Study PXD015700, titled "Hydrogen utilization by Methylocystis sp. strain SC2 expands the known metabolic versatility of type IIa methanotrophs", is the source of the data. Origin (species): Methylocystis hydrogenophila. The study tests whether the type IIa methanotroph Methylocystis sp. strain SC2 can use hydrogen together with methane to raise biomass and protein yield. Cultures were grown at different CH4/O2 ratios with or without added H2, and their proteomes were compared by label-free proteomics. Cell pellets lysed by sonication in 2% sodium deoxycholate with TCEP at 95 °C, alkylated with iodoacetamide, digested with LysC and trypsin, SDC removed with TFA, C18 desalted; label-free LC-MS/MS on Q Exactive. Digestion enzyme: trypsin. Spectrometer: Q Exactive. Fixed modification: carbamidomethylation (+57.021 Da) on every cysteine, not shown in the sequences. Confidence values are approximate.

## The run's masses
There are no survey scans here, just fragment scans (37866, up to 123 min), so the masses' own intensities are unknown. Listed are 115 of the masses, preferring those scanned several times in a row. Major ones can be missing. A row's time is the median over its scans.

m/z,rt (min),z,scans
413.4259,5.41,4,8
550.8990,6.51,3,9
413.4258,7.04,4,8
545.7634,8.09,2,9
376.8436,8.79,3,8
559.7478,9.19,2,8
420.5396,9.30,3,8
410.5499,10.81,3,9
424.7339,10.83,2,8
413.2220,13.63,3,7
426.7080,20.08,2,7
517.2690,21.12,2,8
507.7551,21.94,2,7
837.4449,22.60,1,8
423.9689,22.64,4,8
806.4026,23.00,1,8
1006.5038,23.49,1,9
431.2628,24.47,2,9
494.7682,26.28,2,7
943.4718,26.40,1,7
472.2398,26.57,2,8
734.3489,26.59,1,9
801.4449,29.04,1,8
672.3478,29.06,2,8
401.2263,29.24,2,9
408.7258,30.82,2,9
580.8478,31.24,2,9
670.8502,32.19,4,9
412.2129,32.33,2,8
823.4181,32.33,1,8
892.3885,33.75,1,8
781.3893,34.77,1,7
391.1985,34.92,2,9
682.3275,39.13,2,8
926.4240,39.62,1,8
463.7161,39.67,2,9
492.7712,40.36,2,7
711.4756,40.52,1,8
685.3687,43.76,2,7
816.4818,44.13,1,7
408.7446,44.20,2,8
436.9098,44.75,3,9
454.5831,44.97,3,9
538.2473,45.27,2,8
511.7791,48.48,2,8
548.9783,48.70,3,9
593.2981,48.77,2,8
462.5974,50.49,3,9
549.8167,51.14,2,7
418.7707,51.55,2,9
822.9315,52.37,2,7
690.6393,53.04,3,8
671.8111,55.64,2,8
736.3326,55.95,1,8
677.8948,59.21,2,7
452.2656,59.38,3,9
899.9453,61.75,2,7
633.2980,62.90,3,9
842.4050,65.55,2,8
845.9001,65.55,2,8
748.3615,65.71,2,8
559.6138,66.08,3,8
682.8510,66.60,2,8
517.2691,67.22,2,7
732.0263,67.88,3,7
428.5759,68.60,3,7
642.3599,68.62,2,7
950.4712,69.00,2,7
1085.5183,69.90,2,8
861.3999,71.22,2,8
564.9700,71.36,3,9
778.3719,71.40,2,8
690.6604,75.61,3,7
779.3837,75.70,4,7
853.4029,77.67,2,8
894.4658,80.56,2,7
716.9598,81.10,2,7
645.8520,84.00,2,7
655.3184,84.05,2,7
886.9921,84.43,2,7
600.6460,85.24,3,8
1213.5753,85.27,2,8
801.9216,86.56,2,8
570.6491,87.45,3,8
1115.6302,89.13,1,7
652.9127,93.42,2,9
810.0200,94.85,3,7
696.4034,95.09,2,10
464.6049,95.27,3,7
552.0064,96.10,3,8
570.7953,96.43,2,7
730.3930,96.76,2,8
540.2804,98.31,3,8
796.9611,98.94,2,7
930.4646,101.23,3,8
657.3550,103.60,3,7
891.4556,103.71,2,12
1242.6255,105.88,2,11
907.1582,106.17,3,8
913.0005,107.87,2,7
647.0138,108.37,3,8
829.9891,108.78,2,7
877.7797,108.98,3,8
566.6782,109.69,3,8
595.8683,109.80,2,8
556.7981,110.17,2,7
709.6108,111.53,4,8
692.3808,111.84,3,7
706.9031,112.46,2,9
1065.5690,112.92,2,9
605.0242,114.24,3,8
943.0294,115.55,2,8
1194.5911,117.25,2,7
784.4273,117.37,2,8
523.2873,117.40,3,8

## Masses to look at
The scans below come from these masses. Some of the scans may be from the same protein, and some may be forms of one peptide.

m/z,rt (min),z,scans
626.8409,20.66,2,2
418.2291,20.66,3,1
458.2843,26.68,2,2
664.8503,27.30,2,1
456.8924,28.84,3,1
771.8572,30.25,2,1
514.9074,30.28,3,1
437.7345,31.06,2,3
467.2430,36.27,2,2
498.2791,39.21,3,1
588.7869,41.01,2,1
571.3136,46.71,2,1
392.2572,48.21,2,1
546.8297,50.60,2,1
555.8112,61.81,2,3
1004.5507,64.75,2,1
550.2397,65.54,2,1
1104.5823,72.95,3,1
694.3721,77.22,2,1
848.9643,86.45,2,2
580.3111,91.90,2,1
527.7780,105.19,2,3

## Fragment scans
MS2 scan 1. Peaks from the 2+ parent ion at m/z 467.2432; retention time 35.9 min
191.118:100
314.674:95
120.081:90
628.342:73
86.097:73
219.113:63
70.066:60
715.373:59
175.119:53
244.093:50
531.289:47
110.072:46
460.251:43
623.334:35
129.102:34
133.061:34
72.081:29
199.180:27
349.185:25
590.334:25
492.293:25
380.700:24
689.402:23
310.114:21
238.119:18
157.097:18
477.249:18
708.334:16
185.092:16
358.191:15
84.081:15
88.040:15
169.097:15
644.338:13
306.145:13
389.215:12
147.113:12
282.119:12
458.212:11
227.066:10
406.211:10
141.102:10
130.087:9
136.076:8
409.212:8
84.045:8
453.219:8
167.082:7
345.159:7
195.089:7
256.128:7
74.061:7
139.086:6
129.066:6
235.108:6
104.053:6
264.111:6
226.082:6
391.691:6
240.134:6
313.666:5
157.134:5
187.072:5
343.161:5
Annotated peaks: {"175.119": "y1", "389.215": "y3", "460.251": "y4", "531.289": "y5", "628.342": "y6", "314.674": "y6²⁺", "715.373": "y7", "358.191": "y7²⁺", "219.113": "b2", "306.145": "b3", "644.338": "b7", "349.185": "y7-H2O²⁺", "191.118": "a2", "141.102": "PA-CO internal", "157.097": "SP-CO internal", "167.082": "SP-H2O internal", "169.097": "PA internal", "185.092": "SP internal", "235.108": "FS internal", "238.119": "SPA-H2O internal", "240.134": "PAA internal", "256.128": "SPA internal", "70.066": "immonium P", "72.081": "immonium V", "88.040": "immonium D", "120.081": "immonium F"}
Top hit: AFSPAAVDR
Confidence: 99%
Other possibilities: none found
Protein: Glycosyltransferase family 4 protein (F7D13_08940, A0ABX6EI84, Methylocystis rosea)

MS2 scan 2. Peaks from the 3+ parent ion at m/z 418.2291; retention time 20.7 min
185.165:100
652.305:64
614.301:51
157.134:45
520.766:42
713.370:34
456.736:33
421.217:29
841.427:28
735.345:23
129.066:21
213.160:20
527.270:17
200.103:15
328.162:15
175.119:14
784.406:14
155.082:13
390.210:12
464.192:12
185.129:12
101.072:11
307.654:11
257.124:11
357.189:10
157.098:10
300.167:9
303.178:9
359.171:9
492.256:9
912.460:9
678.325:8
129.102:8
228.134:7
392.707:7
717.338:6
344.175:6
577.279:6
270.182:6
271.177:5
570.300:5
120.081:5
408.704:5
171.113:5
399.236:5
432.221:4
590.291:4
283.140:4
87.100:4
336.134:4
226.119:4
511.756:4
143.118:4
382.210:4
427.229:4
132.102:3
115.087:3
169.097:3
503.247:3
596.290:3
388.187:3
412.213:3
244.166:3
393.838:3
Annotated peaks: {"175.119": "y1", "303.178": "y2", "390.210": "y3", "527.270": "y4", "614.301": "y5", "307.654": "y5²⁺", "713.370": "y6", "357.189": "y6²⁺", "784.406": "y7", "392.707": "y7²⁺", "841.427": "y8", "421.217": "y8²⁺", "912.460": "y9", "456.736": "y9²⁺", "492.256": "y10²⁺", "520.766": "y11²⁺", "570.300": "y12²⁺", "213.160": "b2", "270.182": "b3", "596.290": "y5-H2O", "412.213": "y8-H2O²⁺", "511.756": "y11-H2O²⁺", "185.165": "a2", "129.066": "GA internal", "129.102": "VG-CO internal", "143.118": "AV-CO internal", "157.098": "VG internal", "171.113": "AV internal", "200.103": "GAA internal", "228.134": "VGA internal", "257.124": "GAAG internal", "101.072": "immonium Q"}
Top hit: LVGAAGAVSHSQR
Confidence: 99%
Other possibilities: none found
Protein: Plasma-membrane proton-efflux P-type ATPase (EHO51_13630, A0A3G8M7V1, Methylocystis rosea)

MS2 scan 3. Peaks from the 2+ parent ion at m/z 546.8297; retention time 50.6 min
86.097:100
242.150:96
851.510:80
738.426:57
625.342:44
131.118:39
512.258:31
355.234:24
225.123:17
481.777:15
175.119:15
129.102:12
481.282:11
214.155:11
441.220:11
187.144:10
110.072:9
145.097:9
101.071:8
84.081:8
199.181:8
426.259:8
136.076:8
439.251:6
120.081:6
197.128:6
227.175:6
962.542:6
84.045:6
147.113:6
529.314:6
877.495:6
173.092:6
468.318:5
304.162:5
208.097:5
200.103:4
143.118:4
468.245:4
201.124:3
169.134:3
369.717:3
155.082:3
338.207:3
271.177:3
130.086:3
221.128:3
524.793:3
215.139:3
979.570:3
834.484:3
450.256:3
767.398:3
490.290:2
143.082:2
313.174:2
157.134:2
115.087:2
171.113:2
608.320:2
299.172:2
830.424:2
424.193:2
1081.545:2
Annotated peaks: {"175.119": "y1", "304.162": "y2", "441.220": "y3", "512.258": "y4", "625.342": "y5", "313.174": "y5²⁺", "738.426": "y6", "369.717": "y6²⁺", "851.510": "y7", "426.259": "y7²⁺", "979.570": "y8", "490.290": "y8²⁺", "242.150": "b2", "355.234": "b3", "468.318": "b4", "424.193": "y3-NH3", "608.320": "y5-NH3", "834.484": "y7-NH3", "962.542": "y8-NH3", "481.282": "y8-H2O²⁺", "481.777": "y8-NH3²⁺", "225.123": "b2-NH3", "338.207": "b3-NH3", "214.155": "a2", "199.181": "IL-CO internal", "227.175": "IL internal", "84.045": "immonium E-H2O", "86.097": "immonium L/I", "101.071": "immonium Q", "110.072": "immonium H"}
Top hit: LQILLAHER
Confidence: 99%
Other possibilities: none found
Protein: Cell division topological specificity factor (minE, A0ABX6EH56, Methylocystis rosea)

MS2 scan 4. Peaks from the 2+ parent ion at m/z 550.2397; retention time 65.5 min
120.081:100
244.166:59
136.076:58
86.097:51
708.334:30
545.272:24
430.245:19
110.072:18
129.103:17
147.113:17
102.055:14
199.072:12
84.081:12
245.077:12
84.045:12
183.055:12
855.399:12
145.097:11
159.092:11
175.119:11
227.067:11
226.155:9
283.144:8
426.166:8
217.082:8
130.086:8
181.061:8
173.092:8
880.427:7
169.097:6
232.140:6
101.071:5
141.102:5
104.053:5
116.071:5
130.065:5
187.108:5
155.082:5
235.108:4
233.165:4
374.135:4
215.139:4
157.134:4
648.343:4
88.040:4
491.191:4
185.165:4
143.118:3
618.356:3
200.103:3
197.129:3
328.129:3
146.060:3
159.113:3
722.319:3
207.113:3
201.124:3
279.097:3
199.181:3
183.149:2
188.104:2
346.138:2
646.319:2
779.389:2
Annotated peaks: {"147.113": "y1", "244.166": "y2", "430.245": "y3", "545.272": "y4", "708.334": "y5", "855.399": "y6", "245.077": "b2", "129.103": "y1-H2O", "130.086": "y1-NH3", "226.155": "y2-H2O", "227.067": "b2-H2O", "374.135": "b3-H2O", "102.055": "a1", "217.082": "a2", "279.097": "YD internal", "426.166": "DFY internal", "84.045": "immonium E-H2O", "84.081": "immonium K-NH3", "88.040": "immonium D", "120.081": "immonium F", "136.076": "immonium Y", "159.092": "immonium W"}
Top hit: EDFYDWPK
Confidence: 99%
Other possibilities: none found
Protein: DUF459 domain-containing protein (F7D13_15585, A0ABX6EKN7, Methylocystis rosea)

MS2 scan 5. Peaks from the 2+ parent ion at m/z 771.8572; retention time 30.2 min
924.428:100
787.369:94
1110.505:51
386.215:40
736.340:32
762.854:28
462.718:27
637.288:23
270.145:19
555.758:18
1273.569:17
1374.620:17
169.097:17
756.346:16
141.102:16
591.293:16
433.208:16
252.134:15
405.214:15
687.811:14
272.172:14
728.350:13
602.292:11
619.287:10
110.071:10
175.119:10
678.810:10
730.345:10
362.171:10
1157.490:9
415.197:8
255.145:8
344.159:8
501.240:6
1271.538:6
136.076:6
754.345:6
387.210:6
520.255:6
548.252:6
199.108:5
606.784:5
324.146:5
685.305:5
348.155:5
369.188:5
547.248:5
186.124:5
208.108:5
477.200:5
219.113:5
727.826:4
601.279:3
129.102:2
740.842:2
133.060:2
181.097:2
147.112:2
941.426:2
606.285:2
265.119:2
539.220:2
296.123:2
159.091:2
Annotated peaks: {"175.119": "y1", "272.172": "y2", "386.215": "y3", "501.240": "y4", "602.292": "y5", "730.345": "y6", "787.369": "y7", "924.428": "y8", "462.718": "y8²⁺", "1110.505": "y9", "555.758": "y9²⁺", "1273.569": "y10", "637.288": "y10²⁺", "1374.620": "y11", "687.811": "y11²⁺", "736.340": "y12²⁺", "169.097": "b2", "270.145": "b3", "433.208": "b4", "619.287": "b5", "756.346": "b6", "941.426": "b8", "1271.538": "b11", "255.145": "y2-NH3", "369.188": "y3-NH3", "547.248": "y9-NH3²⁺", "678.810": "y11-H2O²⁺", "727.826": "y12-NH3²⁺", "252.134": "b3-H2O", "415.197": "b4-H2O", "601.279": "b5-H2O", "141.102": "a2", "405.214": "a4", "591.293": "a5", "728.350": "a6", "762.854": "parent-H2O²⁺", "181.097": "PT-H2O internal", "199.108": "PT internal", "265.119": "TY internal", "324.146": "WH internal", "344.159": "PTY-H2O internal", "362.171": "PTY internal", "548.252": "PTYW internal", "685.305": "PTYWH internal", "110.071": "immonium H", "136.076": "immonium Y", "159.091": "immonium W"}
Top hit: APTYWHGQTDNPR
Confidence: 99%
Other possibilities: none found
Protein: DUF459 domain-containing protein (F7D13_15585, A0ABX6EKN7, Methylocystis rosea)

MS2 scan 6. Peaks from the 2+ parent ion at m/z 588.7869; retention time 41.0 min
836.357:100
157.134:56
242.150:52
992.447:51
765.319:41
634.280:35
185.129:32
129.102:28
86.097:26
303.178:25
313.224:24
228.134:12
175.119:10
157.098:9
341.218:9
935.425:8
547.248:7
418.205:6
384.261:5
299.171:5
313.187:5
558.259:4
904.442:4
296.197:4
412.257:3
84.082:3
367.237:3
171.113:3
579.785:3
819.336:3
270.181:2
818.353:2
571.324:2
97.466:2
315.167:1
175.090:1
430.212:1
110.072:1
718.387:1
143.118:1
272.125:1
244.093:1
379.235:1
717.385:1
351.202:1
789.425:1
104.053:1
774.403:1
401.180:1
Annotated peaks: {"175.119": "y1", "303.178": "y3", "418.205": "y4", "547.248": "y5", "634.280": "y6", "765.319": "y7", "836.357": "y8", "935.425": "y9", "992.447": "y10", "185.129": "b2", "242.150": "b3", "341.218": "b4", "412.257": "b5", "401.180": "y4-NH3", "818.353": "y8-H2O", "819.336": "y8-NH3", "157.134": "a2", "313.224": "a4", "384.261": "a5", "579.785": "parent-H2O²⁺", "129.102": "GV-CO internal", "143.118": "LG-CO internal", "157.098": "GV internal", "171.113": "LG internal", "228.134": "GVA internal", "244.093": "DGA internal", "270.181": "LGV internal", "86.097": "immonium L/I", "104.053": "immonium M"}
Top hit: ALGVAMSEDGAR
Confidence: 99%
Other possibilities: none found
Protein: Plasma-membrane proton-efflux P-type ATPase (EHO51_13630, A0A3G8M7V1, Methylocystis rosea)

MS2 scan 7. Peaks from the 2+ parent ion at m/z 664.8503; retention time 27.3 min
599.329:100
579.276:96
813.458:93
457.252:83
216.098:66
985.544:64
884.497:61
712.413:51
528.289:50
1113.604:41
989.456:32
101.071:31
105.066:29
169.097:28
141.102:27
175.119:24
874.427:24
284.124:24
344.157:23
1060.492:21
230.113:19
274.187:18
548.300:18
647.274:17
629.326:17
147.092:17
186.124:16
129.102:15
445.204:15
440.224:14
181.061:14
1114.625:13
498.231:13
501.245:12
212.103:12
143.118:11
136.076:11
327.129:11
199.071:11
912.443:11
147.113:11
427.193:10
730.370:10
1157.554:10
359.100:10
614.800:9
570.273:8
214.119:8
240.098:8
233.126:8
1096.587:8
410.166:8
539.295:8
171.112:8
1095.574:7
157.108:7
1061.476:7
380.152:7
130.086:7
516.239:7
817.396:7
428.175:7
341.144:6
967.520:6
Annotated peaks: {"175.119": "y1", "457.252": "y4", "528.289": "y5", "599.329": "y6", "712.413": "y7", "813.458": "y8", "884.497": "y9", "985.544": "y10", "1113.604": "y11", "216.098": "b2", "344.157": "b3", "445.204": "b4", "516.239": "b5", "730.370": "b7", "157.108": "y1-H2O", "440.224": "y4-NH3", "548.300": "y11-H2O²⁺", "199.071": "b2-NH3", "327.129": "b3-NH3", "427.193": "b4-H2O", "428.175": "b4-NH3", "498.231": "b5-H2O", "141.102": "AP-CO internal", "169.097": "AP internal", "212.103": "QT-H2O internal", "230.113": "QT internal", "101.071": "immonium Q"}
Top hit: SQQTATIAAPGQR
Confidence: 99%
Other possibilities: none found
Protein: Glycosyltransferase family 4 protein (F7D13_08940, A0ABX6EI84, Methylocystis rosea)

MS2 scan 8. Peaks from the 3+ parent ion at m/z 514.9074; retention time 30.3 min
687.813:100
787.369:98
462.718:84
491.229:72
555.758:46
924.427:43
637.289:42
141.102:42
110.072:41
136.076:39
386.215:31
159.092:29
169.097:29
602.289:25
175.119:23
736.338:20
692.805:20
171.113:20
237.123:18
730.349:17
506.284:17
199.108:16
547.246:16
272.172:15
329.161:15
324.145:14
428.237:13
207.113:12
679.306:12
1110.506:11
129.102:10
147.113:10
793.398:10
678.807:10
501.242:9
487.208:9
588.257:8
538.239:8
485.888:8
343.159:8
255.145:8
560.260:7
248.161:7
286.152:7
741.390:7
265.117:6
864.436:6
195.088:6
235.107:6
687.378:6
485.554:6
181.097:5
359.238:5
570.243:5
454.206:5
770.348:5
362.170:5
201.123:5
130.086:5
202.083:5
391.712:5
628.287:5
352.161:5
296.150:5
The same neutral mass as scan 5, in a different charge state and at about the same time. The peaks in common include that scan's y7, y8, y8²⁺, y9, y9²⁺, y10²⁺, y11²⁺ and y12²⁺.
Annotated peaks: {"175.119": "y1", "272.172": "y2", "386.215": "y3", "501.242": "y4", "602.289": "y5", "730.349": "y6", "787.369": "y7", "924.427": "y8", "462.718": "y8²⁺", "1110.506": "y9", "555.758": "y9²⁺", "637.289": "y10²⁺", "687.813": "y11²⁺", "736.338": "y12²⁺", "491.229": "y12³⁺", "169.097": "b2", "255.145": "y2-NH3", "770.348": "y7-NH3", "454.206": "y8-NH3²⁺", "547.246": "y9-NH3²⁺", "628.287": "y10-H2O²⁺", "678.807": "y11-H2O²⁺", "679.306": "y11-NH3²⁺", "141.102": "a2", "171.113": "PT-CO internal", "181.097": "PT-H2O internal", "195.088": "HG internal", "199.108": "PT internal", "237.123": "TY-CO internal", "265.117": "TY internal", "296.150": "WH-CO internal", "324.145": "WH internal", "362.170": "PTY internal", "487.208": "YWH internal", "588.257": "TYWH internal", "110.072": "immonium H", "136.076": "immonium Y", "159.092": "immonium W"}
Top hit: APTYWHGQTDNPR
Confidence: 99%
Other possibilities: none found
Protein: DUF459 domain-containing protein (F7D13_15585, A0ABX6EKN7, Methylocystis rosea)

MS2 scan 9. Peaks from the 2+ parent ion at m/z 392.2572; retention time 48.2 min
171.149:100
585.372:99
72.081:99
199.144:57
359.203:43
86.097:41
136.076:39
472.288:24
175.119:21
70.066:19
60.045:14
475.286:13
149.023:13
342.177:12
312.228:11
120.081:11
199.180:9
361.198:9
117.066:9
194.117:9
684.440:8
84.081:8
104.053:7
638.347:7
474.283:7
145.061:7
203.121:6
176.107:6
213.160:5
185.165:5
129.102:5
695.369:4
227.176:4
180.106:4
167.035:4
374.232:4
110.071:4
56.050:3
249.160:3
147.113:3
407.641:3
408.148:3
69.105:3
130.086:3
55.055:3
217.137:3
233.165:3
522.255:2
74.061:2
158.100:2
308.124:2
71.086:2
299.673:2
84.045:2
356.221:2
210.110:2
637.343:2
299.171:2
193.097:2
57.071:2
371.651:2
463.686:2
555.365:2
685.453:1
Annotated peaks: {"175.119": "y1", "359.203": "y3", "472.288": "y4", "585.372": "y5", "684.440": "y6", "199.144": "b2", "312.228": "b3", "342.177": "y3-NH3", "171.149": "a2", "185.165": "VL-CO internal", "199.180": "LL-CO internal", "213.160": "VL internal", "227.176": "LL internal", "60.045": "immonium S", "70.066": "immonium P", "72.081": "immonium V", "86.097": "immonium L/I"}
Top hit: VVLLPSR
Confidence: 98%
Other possibilities: none found
Protein: Glycosyltransferase family 4 protein (F7D13_08940, A0ABX6EI84, Methylocystis rosea)

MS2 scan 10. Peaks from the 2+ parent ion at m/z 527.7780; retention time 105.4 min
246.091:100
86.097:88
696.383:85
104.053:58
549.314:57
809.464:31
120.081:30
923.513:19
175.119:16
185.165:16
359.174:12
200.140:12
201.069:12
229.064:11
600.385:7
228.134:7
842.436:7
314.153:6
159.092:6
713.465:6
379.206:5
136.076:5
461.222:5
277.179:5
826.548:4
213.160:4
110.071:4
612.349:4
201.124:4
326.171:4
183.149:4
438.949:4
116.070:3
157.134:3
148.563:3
Annotated peaks: {"175.119": "y1", "379.206": "y3", "549.314": "y5", "696.383": "y6", "809.464": "y7", "923.513": "y8", "246.091": "b2", "359.174": "b3", "229.064": "b2-NH3", "200.140": "NI-CO internal", "228.134": "NI internal", "86.097": "immonium L/I", "104.053": "immonium M", "120.081": "immonium F"}
Top hit: MNIFGLFGR
Confidence: 99%
Other possibilities: none found
Protein: Cell division topological specificity factor (minE, A0ABX6EH56, Methylocystis rosea)

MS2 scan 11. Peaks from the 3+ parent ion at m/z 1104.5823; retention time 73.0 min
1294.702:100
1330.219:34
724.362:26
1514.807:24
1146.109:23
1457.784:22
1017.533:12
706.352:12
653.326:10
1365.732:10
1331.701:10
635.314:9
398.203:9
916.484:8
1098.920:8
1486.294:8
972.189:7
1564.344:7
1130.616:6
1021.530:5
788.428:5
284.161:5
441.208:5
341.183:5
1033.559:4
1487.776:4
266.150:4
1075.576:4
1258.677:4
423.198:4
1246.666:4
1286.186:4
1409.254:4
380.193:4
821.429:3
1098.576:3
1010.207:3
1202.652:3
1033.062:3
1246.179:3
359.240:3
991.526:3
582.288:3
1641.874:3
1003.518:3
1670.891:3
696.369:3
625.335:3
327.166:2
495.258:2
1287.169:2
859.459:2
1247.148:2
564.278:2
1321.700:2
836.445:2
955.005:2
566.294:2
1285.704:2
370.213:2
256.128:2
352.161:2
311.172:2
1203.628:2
Annotated peaks: {"359.240": "y3", "788.428": "y8", "859.459": "y9", "916.484": "y10", "1017.533": "y11", "1130.616": "y12", "1258.677": "y13", "1487.776": "y15", "1641.874": "y17", "955.005": "y20²⁺", "1033.062": "y21²⁺", "1146.109": "y23²⁺", "1202.652": "y24²⁺", "1246.179": "y25²⁺", "1294.702": "y26²⁺", "1330.219": "y27²⁺", "1365.732": "y28²⁺", "1409.254": "y29²⁺", "1457.784": "y30²⁺", "1486.294": "y31²⁺", "1514.807": "y32²⁺", "1564.344": "y33²⁺", "1075.576": "y34³⁺", "284.161": "b3", "341.183": "b4", "398.203": "b5", "495.258": "b6", "582.288": "b7", "653.326": "b8", "724.362": "b9", "1021.530": "b12", "1670.891": "b18", "1285.704": "y26-H2O²⁺", "1286.186": "y26-NH3²⁺", "1321.700": "y27-NH3²⁺", "266.150": "b3-H2O", "380.193": "b5-H2O", "564.278": "b7-H2O", "635.314": "b8-H2O", "706.352": "b9-H2O", "1003.518": "b12-H2O", "625.335": "a8", "696.369": "a9", "1098.576": "parent-H2O³⁺", "1098.920": "parent-NH3³⁺", "256.128": "PSA internal", "311.172": "PVGG internal", "327.166": "PTQ internal", "1033.559": "y21²⁺ M+1"}
Top hit: SPVGGPSAAPSLPERPAVGPTQQLTGAGAATELAR
Confidence: 99%
Other possibilities: none found
Protein: DUF459 domain-containing protein (F7D13_15585, A0ABX6EKN7, Methylocystis rosea)

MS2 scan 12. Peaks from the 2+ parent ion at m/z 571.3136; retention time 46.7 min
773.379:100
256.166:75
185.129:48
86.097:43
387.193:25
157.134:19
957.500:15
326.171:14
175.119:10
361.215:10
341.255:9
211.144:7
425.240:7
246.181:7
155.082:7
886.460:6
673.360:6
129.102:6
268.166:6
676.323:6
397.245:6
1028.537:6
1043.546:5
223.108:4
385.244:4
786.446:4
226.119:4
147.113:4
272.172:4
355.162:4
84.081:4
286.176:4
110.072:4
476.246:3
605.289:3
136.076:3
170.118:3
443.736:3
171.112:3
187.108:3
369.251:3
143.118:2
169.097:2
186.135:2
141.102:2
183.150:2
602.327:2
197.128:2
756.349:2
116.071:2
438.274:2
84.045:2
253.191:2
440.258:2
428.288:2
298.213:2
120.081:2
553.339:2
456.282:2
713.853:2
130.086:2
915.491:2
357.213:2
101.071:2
Annotated peaks: {"175.119": "y1", "361.215": "y3", "476.246": "y4", "605.289": "y5", "676.323": "y6", "773.379": "y7", "387.193": "y7²⁺", "886.460": "y8", "443.736": "y8²⁺", "957.500": "y9", "1028.537": "y10", "185.129": "b2", "256.166": "b3", "369.251": "b4", "756.349": "y7-NH3", "157.134": "a2", "341.255": "a4", "141.102": "PA-CO internal", "169.097": "PA internal", "183.150": "LP-CO internal", "187.108": "SV internal", "211.144": "LP internal", "84.045": "immonium E-H2O", "86.097": "immonium L/I"}
Top hit: IAALPAEDSVR
Confidence: 99%
Other possibilities: none found
Protein: DUF2478 domain-containing protein (F7D13_00755, A0ABX6EFN2, Methylocystis rosea)

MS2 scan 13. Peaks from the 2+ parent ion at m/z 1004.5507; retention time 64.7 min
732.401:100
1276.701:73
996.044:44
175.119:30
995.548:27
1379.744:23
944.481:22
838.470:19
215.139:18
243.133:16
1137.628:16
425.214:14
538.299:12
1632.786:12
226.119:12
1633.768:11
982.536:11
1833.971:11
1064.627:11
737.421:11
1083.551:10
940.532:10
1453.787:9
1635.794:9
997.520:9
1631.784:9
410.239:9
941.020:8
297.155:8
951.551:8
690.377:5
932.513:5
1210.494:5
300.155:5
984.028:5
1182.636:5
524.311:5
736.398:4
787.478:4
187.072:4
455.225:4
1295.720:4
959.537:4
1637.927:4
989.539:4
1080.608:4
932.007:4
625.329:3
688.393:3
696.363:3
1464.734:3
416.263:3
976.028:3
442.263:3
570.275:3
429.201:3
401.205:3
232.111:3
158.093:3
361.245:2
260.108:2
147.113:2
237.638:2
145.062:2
Annotated peaks: {"175.119": "y1", "416.263": "y3", "732.401": "y6", "944.481": "y8", "940.532": "y17²⁺", "976.028": "y18²⁺", "226.119": "b3", "425.214": "b5", "538.299": "b6", "625.329": "b7", "696.363": "b8", "1064.627": "b11", "1276.701": "b13", "1833.971": "b18", "158.093": "y1-NH3", "1083.551": "y9-NH3", "1182.636": "y10-NH3", "1295.720": "y11-NH3", "1453.787": "y13-NH3", "932.007": "y17-NH3²⁺", "995.548": "parent-H2O²⁺", "996.044": "parent-NH3²⁺", "215.139": "TL internal", "297.155": "APQ internal", "410.239": "PQAI internal", "932.513": "y17-NH3²⁺ M+1"}
Top hit: GAPQAISALVRPDSQTLQR
Confidence: 99%
Other possibilities: none found
Protein: Plasma-membrane proton-efflux P-type ATPase (EHO51_13630, A0A3G8M7V1, Methylocystis rosea)

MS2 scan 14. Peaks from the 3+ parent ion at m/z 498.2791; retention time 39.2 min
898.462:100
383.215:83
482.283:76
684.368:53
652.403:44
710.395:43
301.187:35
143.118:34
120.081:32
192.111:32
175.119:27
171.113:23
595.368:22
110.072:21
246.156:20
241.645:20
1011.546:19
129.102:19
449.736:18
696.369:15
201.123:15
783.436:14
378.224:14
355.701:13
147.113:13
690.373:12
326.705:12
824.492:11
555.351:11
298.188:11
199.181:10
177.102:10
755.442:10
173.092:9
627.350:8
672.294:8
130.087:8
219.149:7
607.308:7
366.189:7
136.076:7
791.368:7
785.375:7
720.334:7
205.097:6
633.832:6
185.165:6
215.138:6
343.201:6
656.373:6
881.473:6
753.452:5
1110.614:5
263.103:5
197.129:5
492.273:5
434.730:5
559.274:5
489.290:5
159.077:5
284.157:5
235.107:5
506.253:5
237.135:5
Annotated peaks: {"175.119": "y1", "246.156": "y2", "383.215": "y3", "192.111": "y3²⁺", "482.283": "y4", "241.645": "y4²⁺", "595.368": "y5", "298.188": "y5²⁺", "710.395": "y6", "355.701": "y6²⁺", "633.832": "y11²⁺", "690.373": "y12²⁺", "627.350": "b5", "684.368": "b6", "783.436": "b7", "898.462": "b8", "449.736": "b8²⁺", "1011.546": "b9", "1110.614": "b10", "366.189": "y3-NH3", "199.181": "a2", "656.373": "a6", "755.442": "a7", "492.273": "parent-H2O³⁺", "237.135": "VH internal", "110.072": "immonium H"}
Top hit: IIRDEGVDIVHAR
Confidence: 95%
Other possibilities: none found
Protein: Glycosyltransferase family 4 protein (F7D13_08940, A0ABX6EI84, Methylocystis rosea)

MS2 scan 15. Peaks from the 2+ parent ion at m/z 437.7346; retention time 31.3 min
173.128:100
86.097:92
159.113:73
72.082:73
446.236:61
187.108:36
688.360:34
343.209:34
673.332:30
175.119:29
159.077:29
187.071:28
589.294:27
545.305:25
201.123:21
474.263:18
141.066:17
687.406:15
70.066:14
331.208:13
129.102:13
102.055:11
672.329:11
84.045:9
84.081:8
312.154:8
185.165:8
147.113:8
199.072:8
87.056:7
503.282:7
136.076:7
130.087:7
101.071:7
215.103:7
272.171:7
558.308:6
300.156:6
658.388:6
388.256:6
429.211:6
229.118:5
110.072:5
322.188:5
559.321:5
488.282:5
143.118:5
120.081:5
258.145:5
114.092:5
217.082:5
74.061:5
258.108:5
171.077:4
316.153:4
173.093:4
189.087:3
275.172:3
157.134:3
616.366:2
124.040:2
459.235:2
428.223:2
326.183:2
Annotated peaks: {"175.119": "y1", "331.208": "y3", "446.236": "y4", "545.305": "y5", "658.388": "y6", "217.082": "b2", "428.223": "y4-H2O", "429.211": "y4-NH3", "199.072": "b2-H2O", "312.154": "b3-H2O", "102.055": "a1", "189.087": "a2", "72.082": "immonium V", "84.045": "immonium E-H2O", "86.097": "immonium L/I"}
Top hit: ESLVDGVR
Confidence: 85%
Other possibilities: other - 15%
Protein: Adenosylhomocysteinase (ahcY, A0A3G8M056, Methylocystis rosea)

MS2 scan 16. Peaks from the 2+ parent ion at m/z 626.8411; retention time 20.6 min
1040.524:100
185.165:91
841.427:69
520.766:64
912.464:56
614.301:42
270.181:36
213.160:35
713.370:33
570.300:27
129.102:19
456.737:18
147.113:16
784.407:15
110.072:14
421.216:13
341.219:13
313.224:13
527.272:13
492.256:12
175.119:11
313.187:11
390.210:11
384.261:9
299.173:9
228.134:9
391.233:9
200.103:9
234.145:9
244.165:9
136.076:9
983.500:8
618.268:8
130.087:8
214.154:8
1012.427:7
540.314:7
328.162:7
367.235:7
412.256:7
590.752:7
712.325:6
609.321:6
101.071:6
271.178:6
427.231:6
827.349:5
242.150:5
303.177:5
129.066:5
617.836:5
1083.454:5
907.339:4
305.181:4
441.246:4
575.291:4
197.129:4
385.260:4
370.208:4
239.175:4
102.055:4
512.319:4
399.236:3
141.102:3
Same neutral mass as scan 2, at another charge and at about the same time. The peaks in common include scan 2's y7, y8, y8²⁺, y9, y9²⁺, y10²⁺, y11²⁺ and y12²⁺.
Annotated peaks: {"175.119": "y1", "303.177": "y2", "390.210": "y3", "527.272": "y4", "614.301": "y5", "713.370": "y6", "784.407": "y7", "841.427": "y8", "421.216": "y8²⁺", "912.464": "y9", "456.737": "y9²⁺", "983.500": "y10", "492.256": "y10²⁺", "1040.524": "y11", "520.766": "y11²⁺", "570.300": "y12²⁺", "213.160": "b2", "270.181": "b3", "341.219": "b4", "412.256": "b5", "540.314": "b7", "185.165": "a2", "313.224": "a4", "384.261": "a5", "512.319": "a7", "617.836": "parent-H2O²⁺", "129.066": "GA internal", "200.103": "GAA internal", "228.134": "VGA internal", "299.173": "VGAA internal", "101.071": "immonium Q", "110.072": "immonium H"}
Top hit: LVGAAGAVSHSQR
Confidence: 99%
Other possibilities: none found
Protein: Plasma-membrane proton-efflux P-type ATPase (EHO51_13630, A0A3G8M7V1, Methylocystis rosea)

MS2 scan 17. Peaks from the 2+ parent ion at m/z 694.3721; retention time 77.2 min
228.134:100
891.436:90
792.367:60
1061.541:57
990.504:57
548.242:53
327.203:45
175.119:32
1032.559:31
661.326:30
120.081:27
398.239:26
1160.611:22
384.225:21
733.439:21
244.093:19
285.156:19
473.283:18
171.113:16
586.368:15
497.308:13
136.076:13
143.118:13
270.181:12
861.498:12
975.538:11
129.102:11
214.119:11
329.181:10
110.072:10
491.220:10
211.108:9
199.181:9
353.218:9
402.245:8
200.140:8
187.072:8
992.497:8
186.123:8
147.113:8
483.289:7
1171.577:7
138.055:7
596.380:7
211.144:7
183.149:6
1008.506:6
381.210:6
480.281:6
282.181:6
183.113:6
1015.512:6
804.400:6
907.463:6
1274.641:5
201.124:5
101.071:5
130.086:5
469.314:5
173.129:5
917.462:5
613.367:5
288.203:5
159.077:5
Annotated peaks: {"175.119": "y1", "491.220": "y4", "548.242": "y5", "661.326": "y6", "792.367": "y7", "891.436": "y8", "990.504": "y9", "1061.541": "y10", "1160.611": "y11", "1274.641": "y12", "228.134": "b2", "327.203": "b3", "398.239": "b4", "497.308": "b5", "596.380": "b6", "211.108": "b2-NH3", "381.210": "b4-NH3", "480.281": "b5-NH3", "200.140": "a2", "469.314": "a5", "143.118": "VA-CO internal", "171.113": "VA internal", "186.123": "NV-CO internal", "214.119": "NV internal", "270.181": "VAV internal", "285.156": "NVA internal", "384.225": "NVAV internal"}
Top hit: INVAVVMLGSNDR
Confidence: 99%
Other possibilities: none found
Protein: DUF459 domain-containing protein (F7D13_15585, A0ABX6EKN7, Methylocystis rosea)
Looks chimeric with: GEGLGNQFLANIR, 2+, precursor 694.87. Ions: b2 187.072, b3 244.093, y2 288.203, y3 402.245, y4 473.283, y5 586.368, y6 733.439, y7 861.498, y8 975.538, y9 1032.559

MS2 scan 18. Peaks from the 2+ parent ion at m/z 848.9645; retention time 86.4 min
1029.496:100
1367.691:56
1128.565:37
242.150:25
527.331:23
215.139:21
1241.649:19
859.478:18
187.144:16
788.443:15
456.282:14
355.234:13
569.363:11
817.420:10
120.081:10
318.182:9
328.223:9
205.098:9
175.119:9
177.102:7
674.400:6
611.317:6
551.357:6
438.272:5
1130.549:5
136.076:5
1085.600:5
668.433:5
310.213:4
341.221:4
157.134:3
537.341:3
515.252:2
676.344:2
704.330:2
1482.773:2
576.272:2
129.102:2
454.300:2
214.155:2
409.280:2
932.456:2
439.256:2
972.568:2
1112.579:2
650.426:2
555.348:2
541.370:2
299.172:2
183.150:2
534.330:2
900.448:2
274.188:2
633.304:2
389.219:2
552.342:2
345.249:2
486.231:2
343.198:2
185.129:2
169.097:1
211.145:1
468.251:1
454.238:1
Annotated peaks: {"175.119": "y1", "576.272": "y6", "704.330": "y7", "817.420": "y8", "1029.496": "y10", "515.252": "y10²⁺", "1128.565": "y11", "1241.649": "y12", "215.139": "b2", "328.223": "b3", "456.282": "b4", "569.363": "b5", "668.433": "b6", "310.213": "b3-H2O", "438.272": "b4-H2O", "439.256": "b4-NH3", "551.357": "b5-H2O", "552.342": "b5-NH3", "650.426": "b6-H2O", "187.144": "a2", "541.370": "a5", "214.155": "LQ-CO internal", "242.150": "LQ internal", "341.221": "QIV internal", "355.234": "ILQ internal", "454.300": "LQIV internal"}
Top hit: TILQIVPDLQSGGAER
Confidence: 99%
Other possibilities: none found
Protein: Glycosyltransferase family 4 protein (F7D13_08940, A0ABX6EI84, Methylocystis rosea)

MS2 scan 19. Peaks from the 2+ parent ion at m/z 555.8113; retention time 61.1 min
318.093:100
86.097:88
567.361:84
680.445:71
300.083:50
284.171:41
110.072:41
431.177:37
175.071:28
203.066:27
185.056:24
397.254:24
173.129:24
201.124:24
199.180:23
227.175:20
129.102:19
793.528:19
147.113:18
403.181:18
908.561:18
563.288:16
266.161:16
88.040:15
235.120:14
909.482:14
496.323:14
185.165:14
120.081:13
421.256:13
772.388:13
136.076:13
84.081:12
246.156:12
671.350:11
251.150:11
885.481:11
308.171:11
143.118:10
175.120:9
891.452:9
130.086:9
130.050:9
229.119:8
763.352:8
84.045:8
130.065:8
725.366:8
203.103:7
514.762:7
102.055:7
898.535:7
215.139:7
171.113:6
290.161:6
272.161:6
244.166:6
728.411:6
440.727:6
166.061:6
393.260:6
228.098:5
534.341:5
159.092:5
Annotated peaks: {"147.113": "y1", "284.171": "y2", "397.254": "y3", "496.323": "y4", "567.361": "y5", "680.445": "y6", "793.528": "y7", "908.561": "y8", "203.066": "b2", "318.093": "b3", "431.177": "b4", "129.102": "y1-H2O", "130.086": "y1-NH3", "266.161": "y2-H2O", "185.056": "b2-H2O", "300.083": "b3-H2O", "88.040": "a1", "175.071": "a2", "403.181": "a4", "143.118": "AV-CO internal", "171.113": "AV internal", "199.180": "LI-CO internal", "201.124": "DL-CO internal", "227.175": "LI internal", "229.119": "DL internal", "251.150": "LH internal", "421.256": "AVLH internal", "84.081": "immonium K-NH3", "86.097": "immonium L/I", "110.072": "immonium H"}
Top hit: DSDLIAVLHK
Confidence: 99%
Other possibilities: none found
Protein: Cell division topological specificity factor (minE, A0ABX6EH56, Methylocystis rosea)

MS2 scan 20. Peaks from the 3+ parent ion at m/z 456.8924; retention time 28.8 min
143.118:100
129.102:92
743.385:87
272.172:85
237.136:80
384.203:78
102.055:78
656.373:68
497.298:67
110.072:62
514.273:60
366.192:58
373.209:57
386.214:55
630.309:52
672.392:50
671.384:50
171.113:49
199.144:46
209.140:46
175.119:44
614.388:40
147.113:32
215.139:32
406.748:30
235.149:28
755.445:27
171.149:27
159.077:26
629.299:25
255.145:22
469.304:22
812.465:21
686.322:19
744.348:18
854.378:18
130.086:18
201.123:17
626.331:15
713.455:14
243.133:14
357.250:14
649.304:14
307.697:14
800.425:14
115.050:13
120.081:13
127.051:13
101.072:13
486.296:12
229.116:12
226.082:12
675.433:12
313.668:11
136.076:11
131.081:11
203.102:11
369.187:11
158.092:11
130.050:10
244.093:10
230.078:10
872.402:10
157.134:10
Annotated peaks: {"175.119": "y1", "272.172": "y2", "386.214": "y3", "514.273": "y4", "629.299": "y5", "686.322": "y6", "237.136": "b2", "384.203": "b3", "626.331": "b5", "313.668": "b5²⁺", "158.092": "y1-NH3", "255.145": "y2-NH3", "369.187": "y3-NH3", "366.192": "b3-H2O", "209.140": "a2", "230.078": "GGD internal", "101.072": "immonium Q", "110.072": "immonium H", "120.081": "immonium F"}
Top hit: HVFVE(+14.02)GGDQNPR
Confidence: 80%
Other possibilities: other - 20%
Protein: DUF459 domain-containing protein (F7D13_15585, A0ABX6EKN7, Methylocystis rosea), if the peptide is right

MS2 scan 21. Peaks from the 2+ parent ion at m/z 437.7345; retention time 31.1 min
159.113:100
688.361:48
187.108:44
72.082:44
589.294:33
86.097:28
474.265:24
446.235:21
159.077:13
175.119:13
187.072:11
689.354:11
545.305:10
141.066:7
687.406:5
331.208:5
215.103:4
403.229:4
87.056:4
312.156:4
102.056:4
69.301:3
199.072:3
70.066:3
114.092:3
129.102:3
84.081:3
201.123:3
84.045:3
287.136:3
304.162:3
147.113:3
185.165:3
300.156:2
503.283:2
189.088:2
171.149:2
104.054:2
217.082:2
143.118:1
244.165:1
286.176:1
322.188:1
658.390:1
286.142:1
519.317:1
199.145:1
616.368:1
Annotated peaks: {"175.119": "y1", "304.162": "y2", "403.229": "y3", "474.265": "y4", "589.294": "y5", "688.361": "y6", "187.108": "b2", "286.176": "b3", "287.136": "y2-NH3", "286.142": "y5-H2O²⁺", "159.113": "a2", "159.077": "DA-CO internal", "171.149": "VV-CO internal", "187.072": "DA internal", "199.145": "VV internal", "215.103": "VD internal", "300.156": "AVE internal", "72.082": "immonium V", "84.045": "immonium E-H2O", "102.056": "immonium E"}
Top hit: SVVDAVER
Confidence: 95%
Other possibilities: none found
Protein: Plasma-membrane proton-efflux P-type ATPase (EHO51_13630, A0A3G8M7V1, Methylocystis rosea)

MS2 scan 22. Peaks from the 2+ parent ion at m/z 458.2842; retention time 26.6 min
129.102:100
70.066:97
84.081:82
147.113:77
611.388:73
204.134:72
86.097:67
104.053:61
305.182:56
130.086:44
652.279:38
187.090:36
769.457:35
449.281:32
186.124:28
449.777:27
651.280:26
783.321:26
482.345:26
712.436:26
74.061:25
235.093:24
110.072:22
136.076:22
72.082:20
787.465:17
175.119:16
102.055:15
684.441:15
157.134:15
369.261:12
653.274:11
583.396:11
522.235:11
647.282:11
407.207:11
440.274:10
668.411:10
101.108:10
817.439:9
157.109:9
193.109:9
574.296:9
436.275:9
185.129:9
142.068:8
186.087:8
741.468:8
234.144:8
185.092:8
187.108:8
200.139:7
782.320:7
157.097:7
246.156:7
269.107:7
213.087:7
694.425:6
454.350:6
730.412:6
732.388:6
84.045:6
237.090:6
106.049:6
Annotated peaks: no assignments
Top hit: no confident match

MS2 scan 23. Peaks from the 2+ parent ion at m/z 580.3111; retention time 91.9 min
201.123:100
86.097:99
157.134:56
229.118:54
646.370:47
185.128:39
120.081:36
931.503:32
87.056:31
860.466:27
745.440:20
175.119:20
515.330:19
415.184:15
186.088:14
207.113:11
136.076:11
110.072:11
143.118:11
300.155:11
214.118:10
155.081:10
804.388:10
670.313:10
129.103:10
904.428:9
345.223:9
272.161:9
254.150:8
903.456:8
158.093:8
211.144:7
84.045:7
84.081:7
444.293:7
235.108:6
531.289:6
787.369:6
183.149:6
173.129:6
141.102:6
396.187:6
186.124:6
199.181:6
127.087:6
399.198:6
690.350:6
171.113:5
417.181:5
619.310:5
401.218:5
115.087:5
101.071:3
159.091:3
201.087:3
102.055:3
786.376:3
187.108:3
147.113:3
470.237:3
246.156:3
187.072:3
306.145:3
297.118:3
Annotated peaks: {"175.119": "y1", "246.156": "y2", "345.223": "y3", "444.293": "y4", "515.330": "y5", "646.370": "y6", "745.440": "y7", "860.466": "y8", "931.503": "y9", "229.118": "b2", "300.155": "b3", "415.184": "b4", "158.093": "y1-NH3", "201.123": "a2", "272.161": "a3", "143.118": "AV-CO internal", "157.134": "LA-CO internal", "171.113": "AV internal", "185.128": "LA internal", "187.072": "AD internal", "417.181": "ADVM internal", "86.097": "immonium L/I"}
Top hit: DLADVMAVVAR
Confidence: 99%
Other possibilities: none found
Protein: N-formylglutamate amidohydrolase (F7D13_15515, A0ABX6EPR6, Methylocystis rosea)

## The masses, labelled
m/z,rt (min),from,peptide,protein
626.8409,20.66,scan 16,LVGAAGAVSHSQR,Plasma-membrane proton-efflux P-type ATPase (A0A3G8M7V1)
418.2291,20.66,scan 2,LVGAAGAVSHSQR,Plasma-membrane proton-efflux P-type ATPase (A0A3G8M7V1)
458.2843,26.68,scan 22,unknown,-
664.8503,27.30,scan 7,SQQTATIAAPGQR,Glycosyltransferase family 4 protein (A0ABX6EI84)
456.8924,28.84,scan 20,HVFVE(+14.02)GGDQNPR (uncertain),"DUF459 domain-containing protein (A0ABX6EKN7), if the peptide is right"
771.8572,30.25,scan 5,APTYWHGQTDNPR,DUF459 domain-containing protein (A0ABX6EKN7)
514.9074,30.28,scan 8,APTYWHGQTDNPR,DUF459 domain-containing protein (A0ABX6EKN7)
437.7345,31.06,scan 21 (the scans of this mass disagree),SVVDAVER,Plasma-membrane proton-efflux P-type ATPase (A0A3G8M7V1)
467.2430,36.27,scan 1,AFSPAAVDR,Glycosyltransferase family 4 protein (A0ABX6EI84)
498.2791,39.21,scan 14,IIRDEGVDIVHAR,Glycosyltransferase family 4 protein (A0ABX6EI84)
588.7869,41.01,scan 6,ALGVAMSEDGAR,Plasma-membrane proton-efflux P-type ATPase (A0A3G8M7V1)
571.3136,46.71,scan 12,IAALPAEDSVR,DUF2478 domain-containing protein (A0ABX6EFN2)
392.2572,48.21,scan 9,VVLLPSR,Glycosyltransferase family 4 protein (A0ABX6EI84)
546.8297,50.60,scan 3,LQILLAHER,minE
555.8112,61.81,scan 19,DSDLIAVLHK,minE
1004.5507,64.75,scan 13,GAPQAISALVRPDSQTLQR,Plasma-membrane proton-efflux P-type ATPase (A0A3G8M7V1)
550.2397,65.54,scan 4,EDFYDWPK,DUF459 domain-containing protein (A0ABX6EKN7)
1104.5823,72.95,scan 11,SPVGGPSAAPSLPERPAVGPTQQLTGAGAATELAR,DUF459 domain-containing protein (A0ABX6EKN7)
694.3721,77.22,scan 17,INVAVVMLGSNDR,DUF459 domain-containing protein (A0ABX6EKN7)
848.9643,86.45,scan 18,TILQIVPDLQSGGAER,Glycosyltransferase family 4 protein (A0ABX6EI84)
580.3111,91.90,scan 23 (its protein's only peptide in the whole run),DLADVMAVVAR,N-formylglutamate amidohydrolase (A0ABX6EPR6) (rests on one peptide)
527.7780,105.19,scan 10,MNIFGLFGR,minE

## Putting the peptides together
- Scans 1, 7, 9, 14 and 18: 5 peptides of Glycosyltransferase family 4 protein (F7D13_08940, A0ABX6EI84, Methylocystis rosea). These scans cover residues 2-14, 19-34, 93-105, 185-193 and 211-217 of its 400 residues.
- Scans 2, 6, 13, 16 and 21: 4 peptides of Plasma-membrane proton-efflux P-type ATPase (EHO51_13630, A0A3G8M7V1, Methylocystis rosea). These scans cover residues 226-238, 428-446, 461-472 and 546-553 of its 853 residues.
- Scans 3, 10 and 19: 3 peptides of Cell division topological specificity factor (minE, A0ABX6EH56, Methylocystis rosea). These scans cover residues 1-9, 21-29 and 34-43 of its 106 residues.
- Scans 4, 5, 8, 11 and 17: 4 peptides of DUF459 domain-containing protein (F7D13_15585, A0ABX6EKN7, Methylocystis rosea). These scans cover residues 69-81, 147-154, 166-178 and 352-386 of its 438 residues. Scan 20 may belong here too.